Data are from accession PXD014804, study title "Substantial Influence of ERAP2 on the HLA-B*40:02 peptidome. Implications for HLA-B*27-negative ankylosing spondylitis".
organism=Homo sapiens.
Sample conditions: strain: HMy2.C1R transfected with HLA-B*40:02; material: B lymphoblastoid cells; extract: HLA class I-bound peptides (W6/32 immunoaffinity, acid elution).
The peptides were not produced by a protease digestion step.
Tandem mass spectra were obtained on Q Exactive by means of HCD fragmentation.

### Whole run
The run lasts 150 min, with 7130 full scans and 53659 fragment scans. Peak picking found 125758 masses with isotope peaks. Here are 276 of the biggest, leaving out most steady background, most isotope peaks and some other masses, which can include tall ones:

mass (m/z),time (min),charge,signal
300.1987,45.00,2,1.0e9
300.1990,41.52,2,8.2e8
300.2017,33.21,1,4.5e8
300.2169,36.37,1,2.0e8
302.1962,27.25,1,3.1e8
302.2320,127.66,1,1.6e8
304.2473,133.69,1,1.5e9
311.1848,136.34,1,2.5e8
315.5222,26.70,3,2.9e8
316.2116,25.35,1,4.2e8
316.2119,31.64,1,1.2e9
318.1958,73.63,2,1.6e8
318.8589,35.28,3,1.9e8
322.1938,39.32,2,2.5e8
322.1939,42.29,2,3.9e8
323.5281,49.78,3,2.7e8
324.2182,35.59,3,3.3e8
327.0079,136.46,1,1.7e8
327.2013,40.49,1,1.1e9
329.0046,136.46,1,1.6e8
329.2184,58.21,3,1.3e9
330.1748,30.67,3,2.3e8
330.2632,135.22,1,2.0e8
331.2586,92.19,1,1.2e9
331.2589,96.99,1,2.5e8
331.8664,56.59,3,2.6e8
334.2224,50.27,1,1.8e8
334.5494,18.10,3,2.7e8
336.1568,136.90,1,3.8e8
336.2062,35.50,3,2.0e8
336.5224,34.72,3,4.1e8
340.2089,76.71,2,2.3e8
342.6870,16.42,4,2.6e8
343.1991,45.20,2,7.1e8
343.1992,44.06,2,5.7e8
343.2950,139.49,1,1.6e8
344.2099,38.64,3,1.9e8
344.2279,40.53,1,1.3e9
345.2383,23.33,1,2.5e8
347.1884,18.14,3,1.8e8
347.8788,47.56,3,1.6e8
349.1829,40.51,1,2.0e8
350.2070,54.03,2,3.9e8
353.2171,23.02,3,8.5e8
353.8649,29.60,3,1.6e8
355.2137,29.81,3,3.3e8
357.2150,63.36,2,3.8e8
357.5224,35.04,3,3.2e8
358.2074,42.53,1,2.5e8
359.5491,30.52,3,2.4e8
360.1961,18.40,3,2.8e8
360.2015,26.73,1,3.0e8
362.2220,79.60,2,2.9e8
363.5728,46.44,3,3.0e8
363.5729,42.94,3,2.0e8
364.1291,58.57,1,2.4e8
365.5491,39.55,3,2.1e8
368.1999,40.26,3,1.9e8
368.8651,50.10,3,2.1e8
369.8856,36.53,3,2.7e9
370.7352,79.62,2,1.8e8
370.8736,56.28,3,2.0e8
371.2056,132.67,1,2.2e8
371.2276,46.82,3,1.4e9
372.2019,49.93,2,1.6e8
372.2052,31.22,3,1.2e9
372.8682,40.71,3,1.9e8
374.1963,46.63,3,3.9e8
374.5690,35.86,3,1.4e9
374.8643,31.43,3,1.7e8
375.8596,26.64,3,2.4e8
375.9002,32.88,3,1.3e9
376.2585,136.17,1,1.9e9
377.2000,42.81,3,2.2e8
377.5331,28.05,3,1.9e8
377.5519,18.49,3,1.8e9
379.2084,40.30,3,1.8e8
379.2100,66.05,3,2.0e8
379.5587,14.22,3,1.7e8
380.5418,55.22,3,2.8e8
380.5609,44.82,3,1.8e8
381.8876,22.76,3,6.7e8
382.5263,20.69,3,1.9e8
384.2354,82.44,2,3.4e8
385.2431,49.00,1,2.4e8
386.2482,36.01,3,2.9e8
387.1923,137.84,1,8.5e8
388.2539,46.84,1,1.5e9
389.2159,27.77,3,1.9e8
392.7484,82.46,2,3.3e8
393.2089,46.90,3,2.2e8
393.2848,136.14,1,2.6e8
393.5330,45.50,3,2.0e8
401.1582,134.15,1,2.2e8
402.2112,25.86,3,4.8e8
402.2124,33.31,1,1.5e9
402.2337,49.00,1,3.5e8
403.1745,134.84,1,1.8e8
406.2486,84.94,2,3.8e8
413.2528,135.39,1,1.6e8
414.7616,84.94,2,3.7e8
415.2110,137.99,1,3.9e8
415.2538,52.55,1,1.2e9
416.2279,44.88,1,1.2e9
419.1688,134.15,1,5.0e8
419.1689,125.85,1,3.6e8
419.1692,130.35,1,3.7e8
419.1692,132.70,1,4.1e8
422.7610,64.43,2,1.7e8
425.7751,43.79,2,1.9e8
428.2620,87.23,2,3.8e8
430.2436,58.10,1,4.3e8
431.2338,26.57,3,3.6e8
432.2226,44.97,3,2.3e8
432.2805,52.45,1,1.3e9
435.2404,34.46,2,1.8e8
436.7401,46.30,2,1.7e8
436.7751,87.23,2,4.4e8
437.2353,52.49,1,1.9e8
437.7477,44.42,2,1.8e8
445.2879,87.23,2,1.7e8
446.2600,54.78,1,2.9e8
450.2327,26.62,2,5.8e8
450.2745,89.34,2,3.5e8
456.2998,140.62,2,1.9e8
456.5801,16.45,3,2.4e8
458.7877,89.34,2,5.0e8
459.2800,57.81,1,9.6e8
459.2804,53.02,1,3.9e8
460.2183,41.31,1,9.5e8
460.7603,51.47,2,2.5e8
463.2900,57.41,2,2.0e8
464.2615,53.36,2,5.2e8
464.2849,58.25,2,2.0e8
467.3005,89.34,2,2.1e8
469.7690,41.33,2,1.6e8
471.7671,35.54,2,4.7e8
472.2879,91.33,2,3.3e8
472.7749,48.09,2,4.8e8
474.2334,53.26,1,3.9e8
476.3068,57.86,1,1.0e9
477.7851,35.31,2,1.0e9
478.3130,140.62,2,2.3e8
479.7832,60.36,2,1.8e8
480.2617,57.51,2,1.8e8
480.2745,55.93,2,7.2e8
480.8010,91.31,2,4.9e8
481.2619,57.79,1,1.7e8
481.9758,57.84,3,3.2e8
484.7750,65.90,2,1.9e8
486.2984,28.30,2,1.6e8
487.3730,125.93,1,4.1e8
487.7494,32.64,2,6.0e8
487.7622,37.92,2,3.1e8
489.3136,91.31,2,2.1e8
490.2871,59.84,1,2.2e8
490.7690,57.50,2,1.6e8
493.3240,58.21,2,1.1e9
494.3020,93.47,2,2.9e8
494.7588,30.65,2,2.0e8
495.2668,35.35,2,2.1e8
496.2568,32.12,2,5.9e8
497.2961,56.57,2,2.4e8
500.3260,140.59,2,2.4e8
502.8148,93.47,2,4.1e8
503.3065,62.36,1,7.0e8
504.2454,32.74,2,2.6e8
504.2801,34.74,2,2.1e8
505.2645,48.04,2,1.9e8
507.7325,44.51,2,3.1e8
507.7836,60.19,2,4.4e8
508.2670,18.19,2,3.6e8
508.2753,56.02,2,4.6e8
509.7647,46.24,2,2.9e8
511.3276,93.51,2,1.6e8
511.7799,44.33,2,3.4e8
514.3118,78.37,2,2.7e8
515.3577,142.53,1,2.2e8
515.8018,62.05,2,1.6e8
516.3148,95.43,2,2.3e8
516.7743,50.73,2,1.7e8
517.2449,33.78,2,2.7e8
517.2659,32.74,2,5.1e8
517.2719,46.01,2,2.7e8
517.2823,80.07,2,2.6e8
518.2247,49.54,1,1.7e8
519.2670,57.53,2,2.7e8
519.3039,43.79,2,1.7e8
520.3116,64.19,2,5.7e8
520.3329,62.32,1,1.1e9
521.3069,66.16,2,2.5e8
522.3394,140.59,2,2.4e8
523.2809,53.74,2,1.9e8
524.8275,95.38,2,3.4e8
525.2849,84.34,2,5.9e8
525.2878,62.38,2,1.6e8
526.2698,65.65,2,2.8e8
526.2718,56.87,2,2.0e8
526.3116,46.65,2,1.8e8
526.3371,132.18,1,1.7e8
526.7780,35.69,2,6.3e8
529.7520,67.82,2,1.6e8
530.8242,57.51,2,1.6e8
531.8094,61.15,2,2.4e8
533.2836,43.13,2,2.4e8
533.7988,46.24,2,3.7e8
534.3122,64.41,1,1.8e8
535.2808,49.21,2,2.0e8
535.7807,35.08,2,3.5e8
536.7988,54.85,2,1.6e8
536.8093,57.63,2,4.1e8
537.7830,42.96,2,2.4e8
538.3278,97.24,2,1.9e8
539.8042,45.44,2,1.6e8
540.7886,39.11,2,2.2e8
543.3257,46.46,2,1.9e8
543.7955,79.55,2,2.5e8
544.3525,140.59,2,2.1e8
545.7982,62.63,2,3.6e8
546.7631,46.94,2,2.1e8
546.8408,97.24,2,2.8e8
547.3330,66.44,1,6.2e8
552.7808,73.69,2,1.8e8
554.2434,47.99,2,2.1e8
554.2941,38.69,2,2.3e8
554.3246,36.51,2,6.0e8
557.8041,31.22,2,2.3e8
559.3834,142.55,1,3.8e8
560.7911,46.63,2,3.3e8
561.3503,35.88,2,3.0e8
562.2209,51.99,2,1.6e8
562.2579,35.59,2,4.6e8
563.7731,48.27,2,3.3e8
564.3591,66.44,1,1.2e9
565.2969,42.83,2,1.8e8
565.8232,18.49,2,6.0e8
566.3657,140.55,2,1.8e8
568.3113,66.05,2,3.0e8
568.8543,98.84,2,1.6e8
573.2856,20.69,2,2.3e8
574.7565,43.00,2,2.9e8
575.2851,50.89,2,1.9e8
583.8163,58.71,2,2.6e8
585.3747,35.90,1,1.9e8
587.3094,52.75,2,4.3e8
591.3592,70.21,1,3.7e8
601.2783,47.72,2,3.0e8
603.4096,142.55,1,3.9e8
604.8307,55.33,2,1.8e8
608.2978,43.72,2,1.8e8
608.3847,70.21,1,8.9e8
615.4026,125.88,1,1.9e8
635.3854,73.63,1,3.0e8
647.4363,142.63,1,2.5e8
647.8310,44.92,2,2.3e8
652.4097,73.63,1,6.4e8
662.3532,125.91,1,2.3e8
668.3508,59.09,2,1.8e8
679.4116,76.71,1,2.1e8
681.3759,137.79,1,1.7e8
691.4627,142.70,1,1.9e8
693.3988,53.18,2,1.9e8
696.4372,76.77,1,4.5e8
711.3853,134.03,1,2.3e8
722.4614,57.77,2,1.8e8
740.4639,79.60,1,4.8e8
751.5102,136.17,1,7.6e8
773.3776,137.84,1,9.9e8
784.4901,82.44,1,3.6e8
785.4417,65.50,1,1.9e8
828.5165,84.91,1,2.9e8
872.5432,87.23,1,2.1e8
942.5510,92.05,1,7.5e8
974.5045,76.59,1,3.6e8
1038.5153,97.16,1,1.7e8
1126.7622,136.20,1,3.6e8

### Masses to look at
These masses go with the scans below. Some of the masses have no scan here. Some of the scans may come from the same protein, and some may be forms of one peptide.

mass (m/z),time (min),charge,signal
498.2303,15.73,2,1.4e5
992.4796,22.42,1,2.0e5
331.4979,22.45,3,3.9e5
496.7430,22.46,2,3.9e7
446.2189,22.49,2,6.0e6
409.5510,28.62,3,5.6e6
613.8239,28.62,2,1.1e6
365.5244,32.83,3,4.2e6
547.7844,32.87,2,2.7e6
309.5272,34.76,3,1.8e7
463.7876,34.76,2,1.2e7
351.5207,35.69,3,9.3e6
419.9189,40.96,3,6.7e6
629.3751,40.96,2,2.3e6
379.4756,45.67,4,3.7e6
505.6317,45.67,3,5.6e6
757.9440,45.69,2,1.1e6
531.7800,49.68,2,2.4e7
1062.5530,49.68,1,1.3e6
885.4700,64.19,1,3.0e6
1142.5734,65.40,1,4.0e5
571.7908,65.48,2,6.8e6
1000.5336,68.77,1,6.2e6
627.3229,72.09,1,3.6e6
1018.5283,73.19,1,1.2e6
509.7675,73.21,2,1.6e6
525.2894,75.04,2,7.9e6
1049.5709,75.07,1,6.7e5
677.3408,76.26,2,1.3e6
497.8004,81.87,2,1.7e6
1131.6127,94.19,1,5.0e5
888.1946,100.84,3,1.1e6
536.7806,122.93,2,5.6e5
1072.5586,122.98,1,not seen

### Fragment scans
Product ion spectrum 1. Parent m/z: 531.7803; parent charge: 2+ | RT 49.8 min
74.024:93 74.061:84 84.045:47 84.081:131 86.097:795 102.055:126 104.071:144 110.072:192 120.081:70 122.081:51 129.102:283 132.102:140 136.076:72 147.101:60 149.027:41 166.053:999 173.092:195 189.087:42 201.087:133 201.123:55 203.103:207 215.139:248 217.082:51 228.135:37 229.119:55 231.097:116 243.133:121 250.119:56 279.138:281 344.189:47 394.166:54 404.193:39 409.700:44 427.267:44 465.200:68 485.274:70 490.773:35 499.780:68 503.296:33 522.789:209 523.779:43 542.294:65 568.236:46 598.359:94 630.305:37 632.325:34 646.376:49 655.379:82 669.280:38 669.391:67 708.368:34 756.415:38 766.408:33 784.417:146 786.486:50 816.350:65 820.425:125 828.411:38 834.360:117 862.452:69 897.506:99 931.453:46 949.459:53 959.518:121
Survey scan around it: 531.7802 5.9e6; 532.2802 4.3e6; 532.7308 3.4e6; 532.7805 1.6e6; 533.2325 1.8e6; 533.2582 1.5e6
Matched peaks: 166.053 (y1) | 279.138 (y2) | 394.166 (y3) | 465.200 (y4) | 820.425 (y7) | 949.459 (y8) | 243.133 (b2) | 485.274 (b4) | 598.359 (b5) | 669.391 (b6) | 784.417 (b7) | 897.506 (b8) | 931.453 (y8-H2O) | 766.408 (b7-H2O) | 215.139 (a2) | 499.780 (p-CH4SO^2) | 201.123 (int(DL-CO)) | 228.135 (int(NI)) | 229.119 (int(DL)) | 427.267 (int(KNIA)) | 84.045 (imm(E-H2O)) | 84.081 (imm(K-NH3)) | 86.097 (imm(L/I)) | 102.055 (imm(E))
Best candidate: LEKNIADLM(ox) (0.99)

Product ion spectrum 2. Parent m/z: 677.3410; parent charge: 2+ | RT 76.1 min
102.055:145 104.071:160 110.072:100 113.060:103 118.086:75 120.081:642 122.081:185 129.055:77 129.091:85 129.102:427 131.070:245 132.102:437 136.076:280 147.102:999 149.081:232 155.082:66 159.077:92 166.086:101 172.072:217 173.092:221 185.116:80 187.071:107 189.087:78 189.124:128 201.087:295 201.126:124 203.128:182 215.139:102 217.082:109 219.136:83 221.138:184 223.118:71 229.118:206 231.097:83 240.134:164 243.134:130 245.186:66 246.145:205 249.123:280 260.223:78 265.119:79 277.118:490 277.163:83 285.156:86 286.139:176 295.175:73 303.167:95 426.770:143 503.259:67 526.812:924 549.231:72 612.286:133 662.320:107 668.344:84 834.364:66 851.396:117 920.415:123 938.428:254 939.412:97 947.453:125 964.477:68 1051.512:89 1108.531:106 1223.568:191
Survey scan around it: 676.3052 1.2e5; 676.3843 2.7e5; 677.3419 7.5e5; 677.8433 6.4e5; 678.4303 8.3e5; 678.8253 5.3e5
Matched peaks: 132.102 (y1) | 246.145 (y2) | 303.167 (y3) | 964.477 (y9) | 277.118 (b2) | 851.396 (b7) | 938.428 (b8) | 1051.512 (b9) | 1108.531 (b10) | 229.118 (y2-NH3) | 285.156 (y3-H2O) | 286.139 (y3-NH3) | 947.453 (y9-NH3) | 834.364 (b7-NH3) | 920.415 (b8-H2O) | 249.123 (a2) | 102.055 (imm(E)) | 120.081 (imm(F))
Best candidate: FEIKM(ox)DASLGNL (0.99)

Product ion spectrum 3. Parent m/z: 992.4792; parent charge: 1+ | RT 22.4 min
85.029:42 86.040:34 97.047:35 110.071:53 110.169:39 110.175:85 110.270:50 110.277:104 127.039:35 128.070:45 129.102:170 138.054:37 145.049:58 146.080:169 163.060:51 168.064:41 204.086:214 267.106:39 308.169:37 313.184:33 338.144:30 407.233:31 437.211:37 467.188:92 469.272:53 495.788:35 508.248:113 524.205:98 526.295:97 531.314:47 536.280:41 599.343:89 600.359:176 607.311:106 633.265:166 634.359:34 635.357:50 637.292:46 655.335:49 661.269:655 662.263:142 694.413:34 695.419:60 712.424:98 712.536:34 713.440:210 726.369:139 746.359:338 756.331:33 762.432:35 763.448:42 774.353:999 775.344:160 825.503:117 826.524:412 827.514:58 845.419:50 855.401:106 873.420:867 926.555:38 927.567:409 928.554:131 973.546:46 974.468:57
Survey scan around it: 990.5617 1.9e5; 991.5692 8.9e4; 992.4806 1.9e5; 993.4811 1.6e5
Matched peaks: 469.272 (y4) | 526.295 (y5) | 655.335 (y6) | 726.369 (y7) | 267.106 (b2) | 338.144 (b3) | 467.188 (b4) | 524.205 (b5) | 661.269 (b6) | 774.353 (b7) | 873.420 (b8) | 756.331 (b7-H2O) | 855.401 (b8-H2O) | 845.419 (a8) | 974.468 (p-H2O) | 308.169 (int(GHI)) | 437.211 (int(EGHI)) | 110.071 (imm(H))
Best candidate: HEAEGHIVT (0.99)

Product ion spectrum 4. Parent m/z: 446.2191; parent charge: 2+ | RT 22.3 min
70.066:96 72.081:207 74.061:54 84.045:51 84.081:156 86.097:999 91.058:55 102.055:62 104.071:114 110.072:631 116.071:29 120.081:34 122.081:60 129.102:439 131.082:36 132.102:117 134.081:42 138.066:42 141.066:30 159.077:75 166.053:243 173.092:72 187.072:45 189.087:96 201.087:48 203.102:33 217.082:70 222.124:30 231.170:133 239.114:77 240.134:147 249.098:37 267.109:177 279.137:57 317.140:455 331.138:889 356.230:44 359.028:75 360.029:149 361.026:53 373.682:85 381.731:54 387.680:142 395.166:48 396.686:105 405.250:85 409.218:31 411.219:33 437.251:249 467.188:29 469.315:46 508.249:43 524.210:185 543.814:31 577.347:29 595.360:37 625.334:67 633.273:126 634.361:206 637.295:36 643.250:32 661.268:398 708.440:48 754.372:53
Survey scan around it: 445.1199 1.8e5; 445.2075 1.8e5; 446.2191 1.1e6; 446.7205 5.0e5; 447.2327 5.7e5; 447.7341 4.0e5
Relative to scan 3, this peptide measures about 101.05 Da lighter. Shared peaks include scan 3's b2, b4, b5 and b6. Moved by the same mass: scan 3's y7 to 625.334 (y6 here).
Matched peaks: 231.170 (y2) | 625.334 (y6) | 754.372 (y7) | 267.109 (b2) | 467.188 (b4) | 524.210 (b5) | 661.268 (b6) | 331.138 (b6^2) | 387.680 (b7^2) | 249.098 (b2-H2O) | 239.114 (a2) | 633.273 (a6) | 159.077 (int(EG-CO)) | 173.092 (int(EA-CO)) | 187.072 (int(EG)) | 201.087 (int(EA)) | 395.166 (int(AEGH)) | 72.081 (imm(V)) | 84.045 (imm(E-H2O)) | 86.097 (imm(L/I)) | 102.055 (imm(E)) | 110.072 (imm(H))
Best candidate: HEAEGHIV (0.99)

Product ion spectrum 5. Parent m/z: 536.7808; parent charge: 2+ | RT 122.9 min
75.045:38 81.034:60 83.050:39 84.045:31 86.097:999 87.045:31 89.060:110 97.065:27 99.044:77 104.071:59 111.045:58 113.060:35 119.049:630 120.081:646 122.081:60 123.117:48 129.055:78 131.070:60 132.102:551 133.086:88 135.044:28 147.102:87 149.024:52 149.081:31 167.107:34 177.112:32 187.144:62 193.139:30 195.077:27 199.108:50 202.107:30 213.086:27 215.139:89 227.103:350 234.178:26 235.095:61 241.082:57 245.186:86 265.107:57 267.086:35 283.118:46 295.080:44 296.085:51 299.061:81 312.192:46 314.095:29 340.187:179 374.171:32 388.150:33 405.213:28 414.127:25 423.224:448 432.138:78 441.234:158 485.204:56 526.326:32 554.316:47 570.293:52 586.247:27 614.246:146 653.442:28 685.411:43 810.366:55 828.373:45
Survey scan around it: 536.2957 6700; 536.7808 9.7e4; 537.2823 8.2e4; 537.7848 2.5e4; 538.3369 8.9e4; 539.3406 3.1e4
Matched peaks: 132.102 (y1) | 245.186 (y2) | 685.411 (y6) | 241.082 (b2) | 388.150 (b3) | 485.204 (b4) | 614.246 (b5) | 828.373 (b7) | 810.366 (b7-H2O) | 84.045 (a1) | 213.086 (a2) | 586.247 (a5) | 187.144 (int(IT-CO)) | 199.108 (int(PE-CO)) | 215.139 (int(IT)) | 227.103 (int(PE)) | 340.187 (int(PEI)) | 374.171 (int(EFP)) | 441.234 (int(PEIT)) | 554.316 (int(PEITI)) | 86.097 (imm(L/I)) | 120.081 (imm(F))
Best candidate: (pyro)-QEFPEITIL (0.99)

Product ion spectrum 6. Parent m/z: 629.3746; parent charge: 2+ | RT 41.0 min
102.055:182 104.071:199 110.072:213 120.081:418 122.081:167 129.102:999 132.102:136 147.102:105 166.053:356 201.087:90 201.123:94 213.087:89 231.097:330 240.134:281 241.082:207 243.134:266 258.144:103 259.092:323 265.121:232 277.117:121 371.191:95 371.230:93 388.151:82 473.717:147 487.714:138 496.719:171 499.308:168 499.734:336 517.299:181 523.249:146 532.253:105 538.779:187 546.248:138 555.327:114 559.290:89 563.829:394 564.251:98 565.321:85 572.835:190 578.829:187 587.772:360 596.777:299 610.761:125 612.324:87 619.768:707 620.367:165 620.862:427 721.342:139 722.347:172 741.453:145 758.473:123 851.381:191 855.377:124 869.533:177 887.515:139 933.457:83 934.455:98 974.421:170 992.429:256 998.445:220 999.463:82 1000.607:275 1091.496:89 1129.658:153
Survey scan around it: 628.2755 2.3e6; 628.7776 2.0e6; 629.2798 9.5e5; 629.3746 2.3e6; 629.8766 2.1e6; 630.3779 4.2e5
Matched peaks: 132.102 (y1) | 517.299 (y4) | 758.473 (y6) | 887.515 (y7) | 1000.607 (y8) | 1129.658 (y9) | 565.321 (y9^2) | 258.144 (b2) | 371.230 (b3) | 741.453 (b6) | 869.533 (b7) | 499.308 (b8^2) | 563.829 (b9^2) | 243.134 (y2-H2O) | 371.191 (y3-H2O) | 240.134 (b2-H2O) | 620.367 (p-H2O^2) | 620.862 (p-NH3^2) | 102.055 (imm(E))
Best candidate: KELEKIKQEL (0.99)

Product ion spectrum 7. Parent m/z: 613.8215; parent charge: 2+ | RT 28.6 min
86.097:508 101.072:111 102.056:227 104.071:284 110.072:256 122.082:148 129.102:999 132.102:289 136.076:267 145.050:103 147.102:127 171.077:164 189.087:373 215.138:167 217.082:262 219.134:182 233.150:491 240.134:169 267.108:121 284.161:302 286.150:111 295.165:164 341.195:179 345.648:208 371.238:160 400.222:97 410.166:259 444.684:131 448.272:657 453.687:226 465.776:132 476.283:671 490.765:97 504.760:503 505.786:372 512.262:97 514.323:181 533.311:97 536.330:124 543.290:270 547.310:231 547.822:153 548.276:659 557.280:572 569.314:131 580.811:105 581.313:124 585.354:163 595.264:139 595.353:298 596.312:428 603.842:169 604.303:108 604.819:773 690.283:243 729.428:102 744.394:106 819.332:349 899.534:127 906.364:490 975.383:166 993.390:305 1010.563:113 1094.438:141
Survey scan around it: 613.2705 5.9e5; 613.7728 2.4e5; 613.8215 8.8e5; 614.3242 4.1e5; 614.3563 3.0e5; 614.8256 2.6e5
Matched peaks: 132.102 (y1) | 219.134 (y2) | 448.272 (y7^2) | 1010.563 (y8) | 505.786 (y8^2) | 217.082 (b2) | 744.394 (b6) | 504.760 (b8^2) | 548.276 (b9^2) | 189.087 (a2) | 604.819 (p-H2O^2) | 86.097 (imm(L/I)) | 102.056 (imm(E)) | 136.076 (imm(Y))
Best candidate: SEDKRKTYSL (0.98)

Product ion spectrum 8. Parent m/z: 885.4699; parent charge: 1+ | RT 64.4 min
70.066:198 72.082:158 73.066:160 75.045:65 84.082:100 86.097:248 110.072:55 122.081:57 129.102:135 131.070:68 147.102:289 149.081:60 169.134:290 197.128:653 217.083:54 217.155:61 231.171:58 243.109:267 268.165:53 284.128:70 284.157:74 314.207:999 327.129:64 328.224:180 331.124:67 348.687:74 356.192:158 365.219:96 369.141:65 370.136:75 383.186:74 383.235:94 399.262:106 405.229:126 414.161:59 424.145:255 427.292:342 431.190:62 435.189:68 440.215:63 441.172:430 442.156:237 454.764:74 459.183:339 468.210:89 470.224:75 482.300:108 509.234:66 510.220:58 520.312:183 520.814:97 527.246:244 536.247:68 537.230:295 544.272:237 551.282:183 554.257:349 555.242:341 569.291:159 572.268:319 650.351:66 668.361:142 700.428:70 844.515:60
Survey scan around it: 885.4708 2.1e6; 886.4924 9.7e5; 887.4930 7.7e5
Matched peaks: 217.155 (y2) | 314.207 (y3) | 427.292 (y4) | 217.083 (b2) | 331.124 (b3) | 459.183 (b5) | 572.268 (b6) | 370.136 (b4-H2O) | 441.172 (b5-H2O) | 442.156 (b5-NH3) | 554.257 (b6-H2O) | 555.242 (b6-NH3) | 431.190 (a5) | 544.272 (a6) | 169.134 (int(PV-CO)) | 197.128 (int(PV)) | 243.109 (int(NGA)) | 356.192 (int(NGAL)) | 70.066 (imm(P)) | 72.082 (imm(V)) | 86.097 (imm(L/I))
Best candidate: SENGALPVV (0.99)

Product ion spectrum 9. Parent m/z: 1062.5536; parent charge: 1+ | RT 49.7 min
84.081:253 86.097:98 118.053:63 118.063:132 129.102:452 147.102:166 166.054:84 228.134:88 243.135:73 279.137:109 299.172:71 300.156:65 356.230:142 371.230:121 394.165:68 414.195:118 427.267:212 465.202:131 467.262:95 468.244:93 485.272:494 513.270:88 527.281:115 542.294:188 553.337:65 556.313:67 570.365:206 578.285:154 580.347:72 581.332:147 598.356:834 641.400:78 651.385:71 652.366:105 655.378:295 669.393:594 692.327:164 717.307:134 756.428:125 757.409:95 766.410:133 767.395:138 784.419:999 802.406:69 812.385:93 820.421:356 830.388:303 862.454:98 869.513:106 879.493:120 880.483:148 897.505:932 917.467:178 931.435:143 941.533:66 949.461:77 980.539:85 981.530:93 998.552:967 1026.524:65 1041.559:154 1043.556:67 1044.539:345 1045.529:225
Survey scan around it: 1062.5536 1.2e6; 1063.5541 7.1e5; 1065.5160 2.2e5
Same neutral mass as scan 1, at another charge and at about the same time. Recurring here: that scan's b7, b8, y1, y2, y3, y4, y7 and y8.
Matched peaks: 166.054 (y1) | 279.137 (y2) | 394.165 (y3) | 465.202 (y4) | 578.285 (y5) | 692.327 (y6) | 820.421 (y7) | 949.461 (y8) | 243.135 (b2) | 371.230 (b3) | 485.272 (b4) | 598.356 (b5) | 669.393 (b6) | 784.419 (b7) | 897.505 (b8) | 802.406 (y7-H2O) | 467.262 (b4-H2O) | 468.244 (b4-NH3) | 580.347 (b5-H2O) | 581.332 (b5-NH3) | 651.385 (b6-H2O) | 652.366 (b6-NH3) | 766.410 (b7-H2O) | 767.395 (b7-NH3) | 879.493 (b8-H2O) | 880.483 (b8-NH3) | 570.365 (a5) | 641.400 (a6) | 756.428 (a7) | 869.513 (a8) | 998.552 (p-CH4SO) | 1044.539 (p-H2O) | 1045.529 (p-NH3) | 228.134 (int(NI)) | 299.172 (int(NIA)) | 300.156 (int(IAD)) | 356.230 (int(KNI)) | 414.195 (int(NIAD)) | 427.267 (int(KNIA)) | 84.081 (imm(K-NH3)) | 86.097 (imm(L/I))
Best candidate: LEKNIADLM(ox) (0.99)

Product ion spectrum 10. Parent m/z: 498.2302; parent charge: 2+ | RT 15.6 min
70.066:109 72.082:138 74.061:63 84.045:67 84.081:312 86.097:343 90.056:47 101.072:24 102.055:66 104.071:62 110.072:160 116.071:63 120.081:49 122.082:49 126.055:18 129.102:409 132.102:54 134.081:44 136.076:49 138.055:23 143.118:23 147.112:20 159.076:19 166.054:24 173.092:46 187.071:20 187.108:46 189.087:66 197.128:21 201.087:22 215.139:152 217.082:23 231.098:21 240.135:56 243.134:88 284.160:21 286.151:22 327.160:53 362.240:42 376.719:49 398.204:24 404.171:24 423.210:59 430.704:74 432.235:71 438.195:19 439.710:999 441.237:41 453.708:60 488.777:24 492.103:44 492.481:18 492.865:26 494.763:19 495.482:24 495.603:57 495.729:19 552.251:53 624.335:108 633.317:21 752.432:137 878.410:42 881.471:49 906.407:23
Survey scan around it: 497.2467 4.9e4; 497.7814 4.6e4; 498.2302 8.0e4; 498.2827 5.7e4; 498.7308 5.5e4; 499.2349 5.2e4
Matched peaks: nothing assigned
Best candidate: unknown

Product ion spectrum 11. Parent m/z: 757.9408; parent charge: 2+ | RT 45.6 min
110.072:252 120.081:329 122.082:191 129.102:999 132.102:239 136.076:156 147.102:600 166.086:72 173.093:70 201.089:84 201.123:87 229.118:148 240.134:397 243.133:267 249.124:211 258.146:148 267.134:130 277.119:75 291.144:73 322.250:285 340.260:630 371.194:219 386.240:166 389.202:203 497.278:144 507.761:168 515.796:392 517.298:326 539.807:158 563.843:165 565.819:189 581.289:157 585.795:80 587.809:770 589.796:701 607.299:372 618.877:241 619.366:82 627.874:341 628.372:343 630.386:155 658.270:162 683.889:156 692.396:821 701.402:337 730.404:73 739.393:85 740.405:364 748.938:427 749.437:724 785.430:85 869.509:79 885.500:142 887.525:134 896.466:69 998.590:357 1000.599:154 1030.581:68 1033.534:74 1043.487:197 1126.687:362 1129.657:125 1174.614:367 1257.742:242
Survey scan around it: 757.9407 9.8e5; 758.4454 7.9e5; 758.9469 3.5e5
Compared with scan 6, this peptide measures about 257.13 Da heavier. Recurring here: scan 6's b2, y1, y4, y7, y8 and y9. Shifted by that mass, divided by the ion's charge: scan 6's b3 to 628.372 (b5 here), b6 to 998.590 (b8 here), b7 to 1126.687 (b9 here), b8^2 to 627.874 (b10^2 here), b9^2 to 692.396 (b11^2 here).
Matched peaks: 132.102 (y1) | 389.202 (y3) | 517.298 (y4) | 630.386 (y5) | 887.525 (y7) | 1000.599 (y8) | 1129.657 (y9) | 1257.742 (y10) | 258.146 (b2) | 386.240 (b3) | 628.372 (b5) | 885.500 (b7) | 998.590 (b8) | 1126.687 (b9) | 563.843 (b9^2) | 627.874 (b10^2) | 692.396 (b11^2) | 243.133 (y2-H2O) | 371.194 (y3-H2O) | 869.509 (y7-H2O) | 240.134 (b2-H2O) | 497.278 (b4-H2O) | 739.393 (b6-H2O) | 618.877 (b10-H2O^2) | 619.366 (b10-NH3^2) | 683.889 (b11-NH3^2) | 748.938 (p-H2O^2) | 749.437 (p-NH3^2)
Best candidate: KEKELEKIKQEL (0.99)

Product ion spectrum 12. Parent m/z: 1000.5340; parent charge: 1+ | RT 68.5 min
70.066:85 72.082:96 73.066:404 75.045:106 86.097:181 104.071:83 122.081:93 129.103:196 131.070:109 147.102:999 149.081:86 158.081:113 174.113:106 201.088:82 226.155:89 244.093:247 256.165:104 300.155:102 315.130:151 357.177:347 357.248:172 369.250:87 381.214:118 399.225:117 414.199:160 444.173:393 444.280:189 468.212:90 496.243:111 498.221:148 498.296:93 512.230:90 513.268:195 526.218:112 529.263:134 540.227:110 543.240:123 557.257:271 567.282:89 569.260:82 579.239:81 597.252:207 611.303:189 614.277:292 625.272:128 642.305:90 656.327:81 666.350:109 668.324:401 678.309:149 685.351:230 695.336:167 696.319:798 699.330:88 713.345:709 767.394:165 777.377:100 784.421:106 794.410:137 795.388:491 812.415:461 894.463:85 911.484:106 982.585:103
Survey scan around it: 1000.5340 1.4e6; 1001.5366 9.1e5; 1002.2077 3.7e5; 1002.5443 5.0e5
Matched peaks: 444.280 (y5) | 201.088 (b2) | 315.130 (b3) | 444.173 (b4) | 557.257 (b5) | 614.277 (b6) | 713.345 (b7) | 812.415 (b8) | 911.484 (b9) | 369.250 (y4-H2O) | 540.227 (b5-NH3) | 597.252 (b6-NH3) | 695.336 (b7-H2O) | 696.319 (b7-NH3) | 794.410 (b8-H2O) | 795.388 (b8-NH3) | 894.463 (b9-NH3) | 529.263 (a5) | 685.351 (a7) | 784.421 (a8) | 244.093 (int(EN)) | 256.165 (int(GVV)) | 300.155 (int(ELG)) | 357.177 (int(NEL)) | 399.225 (int(ELGV)) | 414.199 (int(NELG)) | 72.082 (imm(V)) | 86.097 (imm(L/I))
Best candidate: AENELGVVVA (0.99)

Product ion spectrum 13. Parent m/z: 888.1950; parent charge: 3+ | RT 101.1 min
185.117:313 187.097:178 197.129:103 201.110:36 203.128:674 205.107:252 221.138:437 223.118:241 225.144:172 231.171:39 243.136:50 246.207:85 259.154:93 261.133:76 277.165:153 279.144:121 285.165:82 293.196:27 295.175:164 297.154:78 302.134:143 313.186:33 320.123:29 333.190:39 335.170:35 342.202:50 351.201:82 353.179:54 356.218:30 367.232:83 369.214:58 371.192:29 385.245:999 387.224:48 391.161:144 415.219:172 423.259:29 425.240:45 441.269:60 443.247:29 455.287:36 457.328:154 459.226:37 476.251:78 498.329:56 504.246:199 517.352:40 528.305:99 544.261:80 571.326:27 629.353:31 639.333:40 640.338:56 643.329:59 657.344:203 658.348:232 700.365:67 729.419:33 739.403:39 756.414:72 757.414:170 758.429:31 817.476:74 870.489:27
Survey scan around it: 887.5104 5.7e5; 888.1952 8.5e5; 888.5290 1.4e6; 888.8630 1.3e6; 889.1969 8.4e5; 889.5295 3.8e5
Matched peaks: nothing assigned
Best candidate: no confident match

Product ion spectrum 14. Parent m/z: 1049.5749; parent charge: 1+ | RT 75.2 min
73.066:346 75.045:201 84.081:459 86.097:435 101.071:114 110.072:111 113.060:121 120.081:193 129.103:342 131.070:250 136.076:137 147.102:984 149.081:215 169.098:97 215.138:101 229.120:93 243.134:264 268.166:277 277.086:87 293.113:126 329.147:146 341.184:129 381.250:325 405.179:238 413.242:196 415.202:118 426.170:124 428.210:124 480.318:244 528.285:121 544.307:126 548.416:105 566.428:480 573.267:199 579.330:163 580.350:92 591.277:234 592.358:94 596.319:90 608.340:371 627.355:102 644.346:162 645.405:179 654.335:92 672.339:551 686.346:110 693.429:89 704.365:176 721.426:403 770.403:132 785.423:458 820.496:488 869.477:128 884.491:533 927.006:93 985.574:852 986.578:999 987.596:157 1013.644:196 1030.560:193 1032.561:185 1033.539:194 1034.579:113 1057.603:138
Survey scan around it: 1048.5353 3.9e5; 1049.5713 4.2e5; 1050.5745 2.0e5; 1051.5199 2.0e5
Matched peaks: 405.179 (b3) | 573.267 (b5) | 672.339 (b6) | 785.423 (b7) | 884.491 (b8) | 341.184 (b3-CH4SO) | 608.340 (b6-CH4SO) | 654.335 (b6-H2O) | 721.426 (b7-CH4SO) | 820.496 (b8-CH4SO) | 644.346 (a6) | 985.574 (p-CH4SO) | 84.081 (imm(K-NH3)) | 86.097 (imm(L/I)) | 120.081 (imm(F)) | 986.578 (p-CH4SO iso1)
Best candidate: KEM(ox)PAVLVF (0.99)

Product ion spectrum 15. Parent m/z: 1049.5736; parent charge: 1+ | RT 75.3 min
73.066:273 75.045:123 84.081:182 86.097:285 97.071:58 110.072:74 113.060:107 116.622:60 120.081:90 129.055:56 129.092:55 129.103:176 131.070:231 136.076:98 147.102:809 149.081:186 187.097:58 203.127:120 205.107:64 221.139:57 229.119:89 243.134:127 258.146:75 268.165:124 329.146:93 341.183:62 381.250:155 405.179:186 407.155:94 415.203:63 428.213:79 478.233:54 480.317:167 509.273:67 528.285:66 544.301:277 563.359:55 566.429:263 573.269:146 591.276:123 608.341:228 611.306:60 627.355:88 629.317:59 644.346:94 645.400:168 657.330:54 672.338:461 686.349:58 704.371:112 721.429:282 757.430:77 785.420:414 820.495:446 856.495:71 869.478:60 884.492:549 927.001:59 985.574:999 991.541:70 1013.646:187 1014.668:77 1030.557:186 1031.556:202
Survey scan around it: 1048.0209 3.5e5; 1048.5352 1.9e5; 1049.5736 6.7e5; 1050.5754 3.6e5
The same precursor as scan 14 and at about the same time. Shared peaks include scan 14's b3, b5, b6, b7 and b8.
Matched peaks: 645.400 (y6) | 258.146 (b2) | 405.179 (b3) | 573.269 (b5) | 672.338 (b6) | 785.420 (b7) | 884.492 (b8) | 341.183 (b3-CH4SO) | 509.273 (b5-CH4SO) | 608.341 (b6-CH4SO) | 721.429 (b7-CH4SO) | 820.495 (b8-CH4SO) | 644.346 (a6) | 757.430 (a7) | 856.495 (a8) | 985.574 (p-CH4SO) | 1031.556 (p-H2O) | 268.165 (int(PAV)) | 381.250 (int(PAVL)) | 415.203 (int(M(ox)PAV)) | 480.317 (int(PAVLV)) | 84.081 (imm(K-NH3)) | 86.097 (imm(L/I)) | 120.081 (imm(F))
Best candidate: KEM(ox)PAVLVF (0.99)

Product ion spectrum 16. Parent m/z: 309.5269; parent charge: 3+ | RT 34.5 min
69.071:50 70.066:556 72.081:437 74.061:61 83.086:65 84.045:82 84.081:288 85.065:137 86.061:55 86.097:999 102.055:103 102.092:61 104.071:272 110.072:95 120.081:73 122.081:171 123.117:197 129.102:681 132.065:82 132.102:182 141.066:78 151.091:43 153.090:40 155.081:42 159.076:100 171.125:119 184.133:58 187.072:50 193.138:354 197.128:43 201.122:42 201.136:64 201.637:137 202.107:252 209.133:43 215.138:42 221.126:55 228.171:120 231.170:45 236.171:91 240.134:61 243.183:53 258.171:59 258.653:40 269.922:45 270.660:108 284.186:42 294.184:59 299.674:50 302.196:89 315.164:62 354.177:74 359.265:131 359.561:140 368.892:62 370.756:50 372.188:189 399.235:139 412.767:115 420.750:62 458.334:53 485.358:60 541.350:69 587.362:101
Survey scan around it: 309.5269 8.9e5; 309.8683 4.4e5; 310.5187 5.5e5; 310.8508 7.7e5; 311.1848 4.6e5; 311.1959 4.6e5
Matched peaks: 132.102 (y1) | 231.170 (y2) | 359.265 (y3) | 458.334 (y4) | 370.756 (y7^2) | 187.072 (b2) | 315.164 (b3) | 372.188 (b4) | 354.177 (b4-H2O) | 159.076 (a2) | 70.066 (imm(P)) | 72.081 (imm(V)) | 84.045 (imm(E-H2O)) | 84.081 (imm(K-NH3)) | 86.097 (imm(L/I)) | 102.055 (imm(E))
Best candidate: GEKGPVKVL (0.99)

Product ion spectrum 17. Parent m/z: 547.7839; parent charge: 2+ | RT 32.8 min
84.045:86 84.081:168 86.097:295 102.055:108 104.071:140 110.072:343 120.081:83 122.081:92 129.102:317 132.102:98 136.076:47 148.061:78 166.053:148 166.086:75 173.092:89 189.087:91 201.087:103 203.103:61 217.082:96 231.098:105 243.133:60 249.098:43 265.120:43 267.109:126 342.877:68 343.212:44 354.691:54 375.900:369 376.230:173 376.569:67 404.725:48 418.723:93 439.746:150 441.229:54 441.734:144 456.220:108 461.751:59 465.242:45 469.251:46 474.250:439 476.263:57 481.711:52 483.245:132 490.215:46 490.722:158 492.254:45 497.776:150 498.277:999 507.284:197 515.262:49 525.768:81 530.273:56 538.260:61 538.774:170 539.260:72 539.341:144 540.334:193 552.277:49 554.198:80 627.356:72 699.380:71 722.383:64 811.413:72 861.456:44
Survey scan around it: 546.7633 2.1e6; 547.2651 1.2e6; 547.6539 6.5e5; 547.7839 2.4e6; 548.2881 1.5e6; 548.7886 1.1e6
Matched peaks: 166.086 (y1) | 552.277 (y4) | 722.383 (y6) | 439.746 (y7^2) | 217.082 (b2) | 465.242 (b8^2) | 861.456 (y7-NH3) | 189.087 (a2) | 538.774 (p-H2O^2) | 84.045 (imm(E-H2O)) | 102.055 (imm(E)) | 120.081 (imm(F))
Best candidate: SERAVRETF (0.90)

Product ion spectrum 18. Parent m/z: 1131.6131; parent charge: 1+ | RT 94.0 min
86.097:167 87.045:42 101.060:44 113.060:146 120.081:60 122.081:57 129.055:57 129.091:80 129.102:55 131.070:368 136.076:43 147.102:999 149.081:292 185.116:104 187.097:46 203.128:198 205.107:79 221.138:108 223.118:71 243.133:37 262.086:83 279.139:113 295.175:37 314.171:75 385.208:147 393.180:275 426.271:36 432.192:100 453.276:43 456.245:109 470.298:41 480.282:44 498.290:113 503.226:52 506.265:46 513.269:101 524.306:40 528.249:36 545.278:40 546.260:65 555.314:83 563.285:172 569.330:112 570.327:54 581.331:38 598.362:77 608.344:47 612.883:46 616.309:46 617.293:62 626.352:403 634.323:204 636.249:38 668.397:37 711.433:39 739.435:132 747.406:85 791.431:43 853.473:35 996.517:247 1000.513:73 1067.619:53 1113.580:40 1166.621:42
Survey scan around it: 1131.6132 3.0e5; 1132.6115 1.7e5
Matched peaks: 279.139 (y2) | 393.180 (y3) | 506.265 (y4) | 563.285 (y5) | 634.323 (y6) | 747.406 (y7) | 314.171 (b3) | 385.208 (b4) | 498.290 (b5) | 569.330 (b6) | 626.352 (b7) | 739.435 (b8) | 853.473 (b9) | 1000.513 (b10) | 546.260 (y5-NH3) | 570.327 (y6-CH4SO) | 617.293 (y6-NH3) | 480.282 (b5-H2O) | 608.344 (b7-H2O) | 470.298 (a5) | 432.192 (int(GINM(ox))) | 86.097 (imm(L/I))
Best candidate: AELALAGINM(ox)L (0.99)

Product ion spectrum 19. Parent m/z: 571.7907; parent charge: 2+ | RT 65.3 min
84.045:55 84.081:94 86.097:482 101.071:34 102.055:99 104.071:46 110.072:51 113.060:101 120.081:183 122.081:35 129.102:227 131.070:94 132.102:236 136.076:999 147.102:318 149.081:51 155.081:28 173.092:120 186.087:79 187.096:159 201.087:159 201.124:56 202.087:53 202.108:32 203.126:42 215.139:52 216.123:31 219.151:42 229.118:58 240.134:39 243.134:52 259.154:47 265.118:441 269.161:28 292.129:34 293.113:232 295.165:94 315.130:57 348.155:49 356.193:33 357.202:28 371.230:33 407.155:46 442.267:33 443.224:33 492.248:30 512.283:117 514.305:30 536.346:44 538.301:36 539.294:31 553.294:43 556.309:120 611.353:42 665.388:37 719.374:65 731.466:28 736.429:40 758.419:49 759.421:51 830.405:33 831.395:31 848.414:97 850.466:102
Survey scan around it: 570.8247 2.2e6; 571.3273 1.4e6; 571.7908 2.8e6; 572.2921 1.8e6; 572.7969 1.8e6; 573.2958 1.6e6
Matched peaks: 132.102 (y1) | 295.165 (y2) | 536.346 (y4) | 665.388 (y5) | 736.429 (y6) | 850.466 (y7) | 293.113 (b2) | 407.155 (b3) | 848.414 (b7) | 830.405 (b7-H2O) | 831.395 (b7-NH3) | 265.118 (a2) | 173.092 (int(AE-CO)) | 186.087 (int(NA)) | 201.087 (int(AE)) | 315.130 (int(ENA)) | 371.230 (int(EKL)) | 442.267 (int(AEKL)) | 443.224 (int(NAEK)) | 84.045 (imm(E-H2O)) | 84.081 (imm(K-NH3)) | 86.097 (imm(L/I)) | 102.055 (imm(E)) | 136.076 (imm(Y))
Best candidate: YENAEKLYL (0.99)

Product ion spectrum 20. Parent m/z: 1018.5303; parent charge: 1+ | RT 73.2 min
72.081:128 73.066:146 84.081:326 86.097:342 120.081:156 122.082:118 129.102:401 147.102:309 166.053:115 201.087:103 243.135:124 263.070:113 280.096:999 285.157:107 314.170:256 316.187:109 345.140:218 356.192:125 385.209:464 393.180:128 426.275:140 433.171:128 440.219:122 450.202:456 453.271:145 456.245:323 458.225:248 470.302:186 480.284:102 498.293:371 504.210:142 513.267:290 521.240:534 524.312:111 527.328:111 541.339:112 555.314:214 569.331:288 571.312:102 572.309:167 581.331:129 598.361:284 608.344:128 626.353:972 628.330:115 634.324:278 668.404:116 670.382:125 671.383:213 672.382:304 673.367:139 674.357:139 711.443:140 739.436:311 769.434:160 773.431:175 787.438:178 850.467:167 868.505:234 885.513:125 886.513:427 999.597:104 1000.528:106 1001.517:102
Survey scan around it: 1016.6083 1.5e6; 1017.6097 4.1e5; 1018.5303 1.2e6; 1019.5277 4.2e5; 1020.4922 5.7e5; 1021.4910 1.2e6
Against scan 18, the neutral mass is about 113.08 Da lighter. Shared peaks include that scan's b3, b4, b5, b6, b7 and b8. Shifted by that mass: scan 18's y2 to 166.053 (y1 here), y3 to 280.096 (y2 here), y4 to 393.180 (y3 here), y5 to 450.202 (y4 here), y6 to 521.240 (y5 here).
Matched peaks: 166.053 (y1) | 280.096 (y2) | 393.180 (y3) | 450.202 (y4) | 521.240 (y5) | 634.324 (y6) | 201.087 (b2) | 314.170 (b3) | 385.209 (b4) | 498.293 (b5) | 569.331 (b6) | 626.353 (b7) | 739.436 (b8) | 504.210 (y5-NH3) | 480.284 (b5-H2O) | 608.344 (b7-H2O) | 541.339 (a6) | 598.361 (a7) | 711.443 (a8) | 243.135 (int(EL)) | 285.157 (int(GIN)) | 356.192 (int(AGIN)) | 86.097 (imm(L/I))
Best candidate: AELALAGINM(ox) (0.90)

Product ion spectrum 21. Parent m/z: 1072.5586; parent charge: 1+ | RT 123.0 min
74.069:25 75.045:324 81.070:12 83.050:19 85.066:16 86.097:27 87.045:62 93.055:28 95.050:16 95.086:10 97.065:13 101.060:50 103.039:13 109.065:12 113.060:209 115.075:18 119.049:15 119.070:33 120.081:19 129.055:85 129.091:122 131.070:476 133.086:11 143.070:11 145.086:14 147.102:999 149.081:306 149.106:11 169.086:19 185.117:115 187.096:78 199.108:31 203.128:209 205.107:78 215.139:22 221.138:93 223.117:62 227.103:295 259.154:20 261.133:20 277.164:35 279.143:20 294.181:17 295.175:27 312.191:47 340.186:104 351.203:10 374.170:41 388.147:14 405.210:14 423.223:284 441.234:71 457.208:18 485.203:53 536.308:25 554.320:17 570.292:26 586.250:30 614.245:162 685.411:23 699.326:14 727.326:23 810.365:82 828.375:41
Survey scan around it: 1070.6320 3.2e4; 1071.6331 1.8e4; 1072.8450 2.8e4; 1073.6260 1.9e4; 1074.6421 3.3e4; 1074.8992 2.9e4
The same neutral mass as scan 5, in a different charge state and at about the same time. Recurring here: scan 5's b3, b4, b5, b7 and y6.
Matched peaks: 685.411 (y6) | 388.147 (b3) | 485.203 (b4) | 614.245 (b5) | 727.326 (b6) | 828.375 (b7) | 810.365 (b7-H2O) | 457.208 (a4) | 586.250 (a5) | 86.097 (imm(L/I)) | 120.081 (imm(F))
Best candidate: (pyro)-QEFPEITIL (0.90)

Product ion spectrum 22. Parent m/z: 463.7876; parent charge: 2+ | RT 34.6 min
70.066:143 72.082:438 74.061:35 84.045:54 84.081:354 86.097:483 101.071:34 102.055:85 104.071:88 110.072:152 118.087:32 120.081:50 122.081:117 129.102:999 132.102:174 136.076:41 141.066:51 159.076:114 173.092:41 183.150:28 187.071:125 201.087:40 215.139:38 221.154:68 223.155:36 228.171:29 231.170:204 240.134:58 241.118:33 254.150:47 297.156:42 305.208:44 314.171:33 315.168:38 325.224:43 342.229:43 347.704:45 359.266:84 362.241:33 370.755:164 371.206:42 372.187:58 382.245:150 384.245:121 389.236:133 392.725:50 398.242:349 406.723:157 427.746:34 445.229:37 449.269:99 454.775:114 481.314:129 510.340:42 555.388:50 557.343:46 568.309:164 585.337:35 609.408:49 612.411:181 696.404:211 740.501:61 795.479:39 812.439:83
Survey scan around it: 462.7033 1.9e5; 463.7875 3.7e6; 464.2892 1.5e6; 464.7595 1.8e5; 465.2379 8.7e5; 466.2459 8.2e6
The same neutral mass as scan 16, at another charge and at about the same time. Shared peaks include that scan's b2, b3, b4, y1, y2, y3 and y7^2.
Matched peaks: 132.102 (y1) | 231.170 (y2) | 359.266 (y3) | 555.388 (y5) | 612.411 (y6) | 740.501 (y7) | 370.755 (y7^2) | 187.071 (b2) | 315.168 (b3) | 372.187 (b4) | 568.309 (b6) | 696.404 (b7) | 795.479 (b8) | 398.242 (b8^2) | 221.154 (y4-NH3^2) | 362.241 (y7-NH3^2) | 297.156 (b3-H2O) | 389.236 (b8-H2O^2) | 159.076 (a2) | 228.171 (int(VK)) | 254.150 (int(GPV)) | 325.224 (int(PVK)) | 382.245 (int(KGPV)) | 70.066 (imm(P)) | 72.082 (imm(V)) | 84.045 (imm(E-H2O)) | 84.081 (imm(K-NH3)) | 86.097 (imm(L/I)) | 102.055 (imm(E))
Best candidate: GEKGPVKVL (0.99)

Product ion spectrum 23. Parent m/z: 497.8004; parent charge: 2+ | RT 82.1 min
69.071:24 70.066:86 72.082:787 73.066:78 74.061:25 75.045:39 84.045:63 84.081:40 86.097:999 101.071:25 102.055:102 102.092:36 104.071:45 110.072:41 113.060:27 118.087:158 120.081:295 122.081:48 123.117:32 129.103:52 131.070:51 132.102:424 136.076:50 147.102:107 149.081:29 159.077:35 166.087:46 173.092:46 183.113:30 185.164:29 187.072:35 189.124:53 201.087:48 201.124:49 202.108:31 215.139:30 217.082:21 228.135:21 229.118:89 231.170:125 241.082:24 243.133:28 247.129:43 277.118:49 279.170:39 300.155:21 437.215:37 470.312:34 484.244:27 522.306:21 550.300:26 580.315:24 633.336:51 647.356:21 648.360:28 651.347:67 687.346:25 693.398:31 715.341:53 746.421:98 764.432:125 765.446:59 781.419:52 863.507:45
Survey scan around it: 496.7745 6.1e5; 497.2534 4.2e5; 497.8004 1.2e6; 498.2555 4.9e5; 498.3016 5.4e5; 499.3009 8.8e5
Matched peaks: 132.102 (y1) | 231.170 (y2) | 243.133 (b2) | 437.215 (b4) | 550.300 (b5) | 651.347 (b6) | 764.432 (b7) | 863.507 (b8) | 633.336 (b6-H2O) | 746.421 (b7-H2O) | 215.139 (a2) | 522.306 (a5) | 72.082 (imm(V)) | 74.061 (imm(T)) | 84.045 (imm(E-H2O)) | 86.097 (imm(L/I)) | 102.055 (imm(E)) | 110.072 (imm(H))
Best candidate: LEHGITLVI (0.99)

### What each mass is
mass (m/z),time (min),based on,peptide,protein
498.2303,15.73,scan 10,no label,-
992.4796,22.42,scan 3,HEAEGHIVT,SNRPD3
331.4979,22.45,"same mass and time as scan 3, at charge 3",HEAEGHIVT,SNRPD3
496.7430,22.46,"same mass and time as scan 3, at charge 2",HEAEGHIVT,SNRPD3
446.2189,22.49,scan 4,HEAEGHIV,SNRPD3
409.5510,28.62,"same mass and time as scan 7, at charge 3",SEDKRKTYSL,PIKFYVE
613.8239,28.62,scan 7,SEDKRKTYSL,PIKFYVE
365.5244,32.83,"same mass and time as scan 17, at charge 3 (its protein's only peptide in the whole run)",SERAVRETF,AFG2A (rests on one peptide)
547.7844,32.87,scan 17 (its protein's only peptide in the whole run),SERAVRETF,AFG2A (rests on one peptide)
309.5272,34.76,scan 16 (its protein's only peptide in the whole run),GEKGPVKVL,TOB1 (rests on one peptide)
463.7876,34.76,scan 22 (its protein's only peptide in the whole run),GEKGPVKVL,TOB1 (rests on one peptide)
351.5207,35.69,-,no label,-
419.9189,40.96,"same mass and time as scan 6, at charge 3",KELEKIKQEL,PRRC2B
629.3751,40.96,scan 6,KELEKIKQEL,PRRC2B
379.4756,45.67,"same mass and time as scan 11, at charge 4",KEKELEKIKQEL,PRRC2B
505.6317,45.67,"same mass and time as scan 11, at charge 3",KEKELEKIKQEL,PRRC2B
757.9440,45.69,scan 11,KEKELEKIKQEL,PRRC2B
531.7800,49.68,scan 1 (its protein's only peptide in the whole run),LEKNIADLM(ox),HSBP1 (rests on one peptide)
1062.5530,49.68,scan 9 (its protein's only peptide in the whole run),LEKNIADLM(ox),HSBP1 (rests on one peptide)
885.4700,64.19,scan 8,SENGALPVV,EXOSC1
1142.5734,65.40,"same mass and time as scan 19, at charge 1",YENAEKLYL,APPBP2
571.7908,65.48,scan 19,YENAEKLYL,APPBP2
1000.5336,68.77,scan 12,AENELGVVVA,EXOSC1
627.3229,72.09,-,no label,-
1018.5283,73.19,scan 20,AELALAGINM(ox),TTC39C
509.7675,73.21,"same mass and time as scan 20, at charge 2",AELALAGINM(ox),TTC39C
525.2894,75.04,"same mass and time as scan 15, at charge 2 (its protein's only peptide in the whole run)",KEM(ox)PAVLVF,TMX3 (rests on one peptide)
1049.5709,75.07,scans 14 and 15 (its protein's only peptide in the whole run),KEM(ox)PAVLVF,TMX3 (rests on one peptide)
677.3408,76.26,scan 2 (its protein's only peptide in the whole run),FEIKM(ox)DASLGNL,FAM3C (rests on one peptide)
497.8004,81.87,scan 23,LEHGITLVI,PIKFYVE
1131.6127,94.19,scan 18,AELALAGINM(ox)L,TTC39C
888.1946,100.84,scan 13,no label,-
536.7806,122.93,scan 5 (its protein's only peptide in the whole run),(pyro)-QEFPEITIL,UPRT (rests on one peptide)
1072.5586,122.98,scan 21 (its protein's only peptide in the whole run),(pyro)-QEFPEITIL,UPRT (rests on one peptide)

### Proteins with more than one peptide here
- Scans 3 and 4: 2 peptides of Small nuclear ribonucleoprotein Sm D3 (SNRPD3, P62318). These scans cover residues 11-19 of its 126 residues.
- Scans 6 and 11: 2 peptides of Protein PRRC2B (PRRC2B, Q5JSZ5). These scans cover residues 955-966 of its 2229 residues.
- Scans 7 and 23: 2 peptides of 1-phosphatidylinositol 3-phosphate 5-kinase (PIKFYVE, Q9Y2I7). These scans cover residues 765-773 and 1034-1043 of its 2098 residues.
- Scans 8 and 12: 2 peptides of Exosome complex component CSL4 (EXOSC1, Q9Y3B2). These scans cover residues 45-53 and 147-156 of its 195 residues.
- Scans 18 and 20: 2 peptides of Tetratricopeptide repeat protein 39C (TTC39C, Q8N584). These scans cover residues 30-40 of its 583 residues.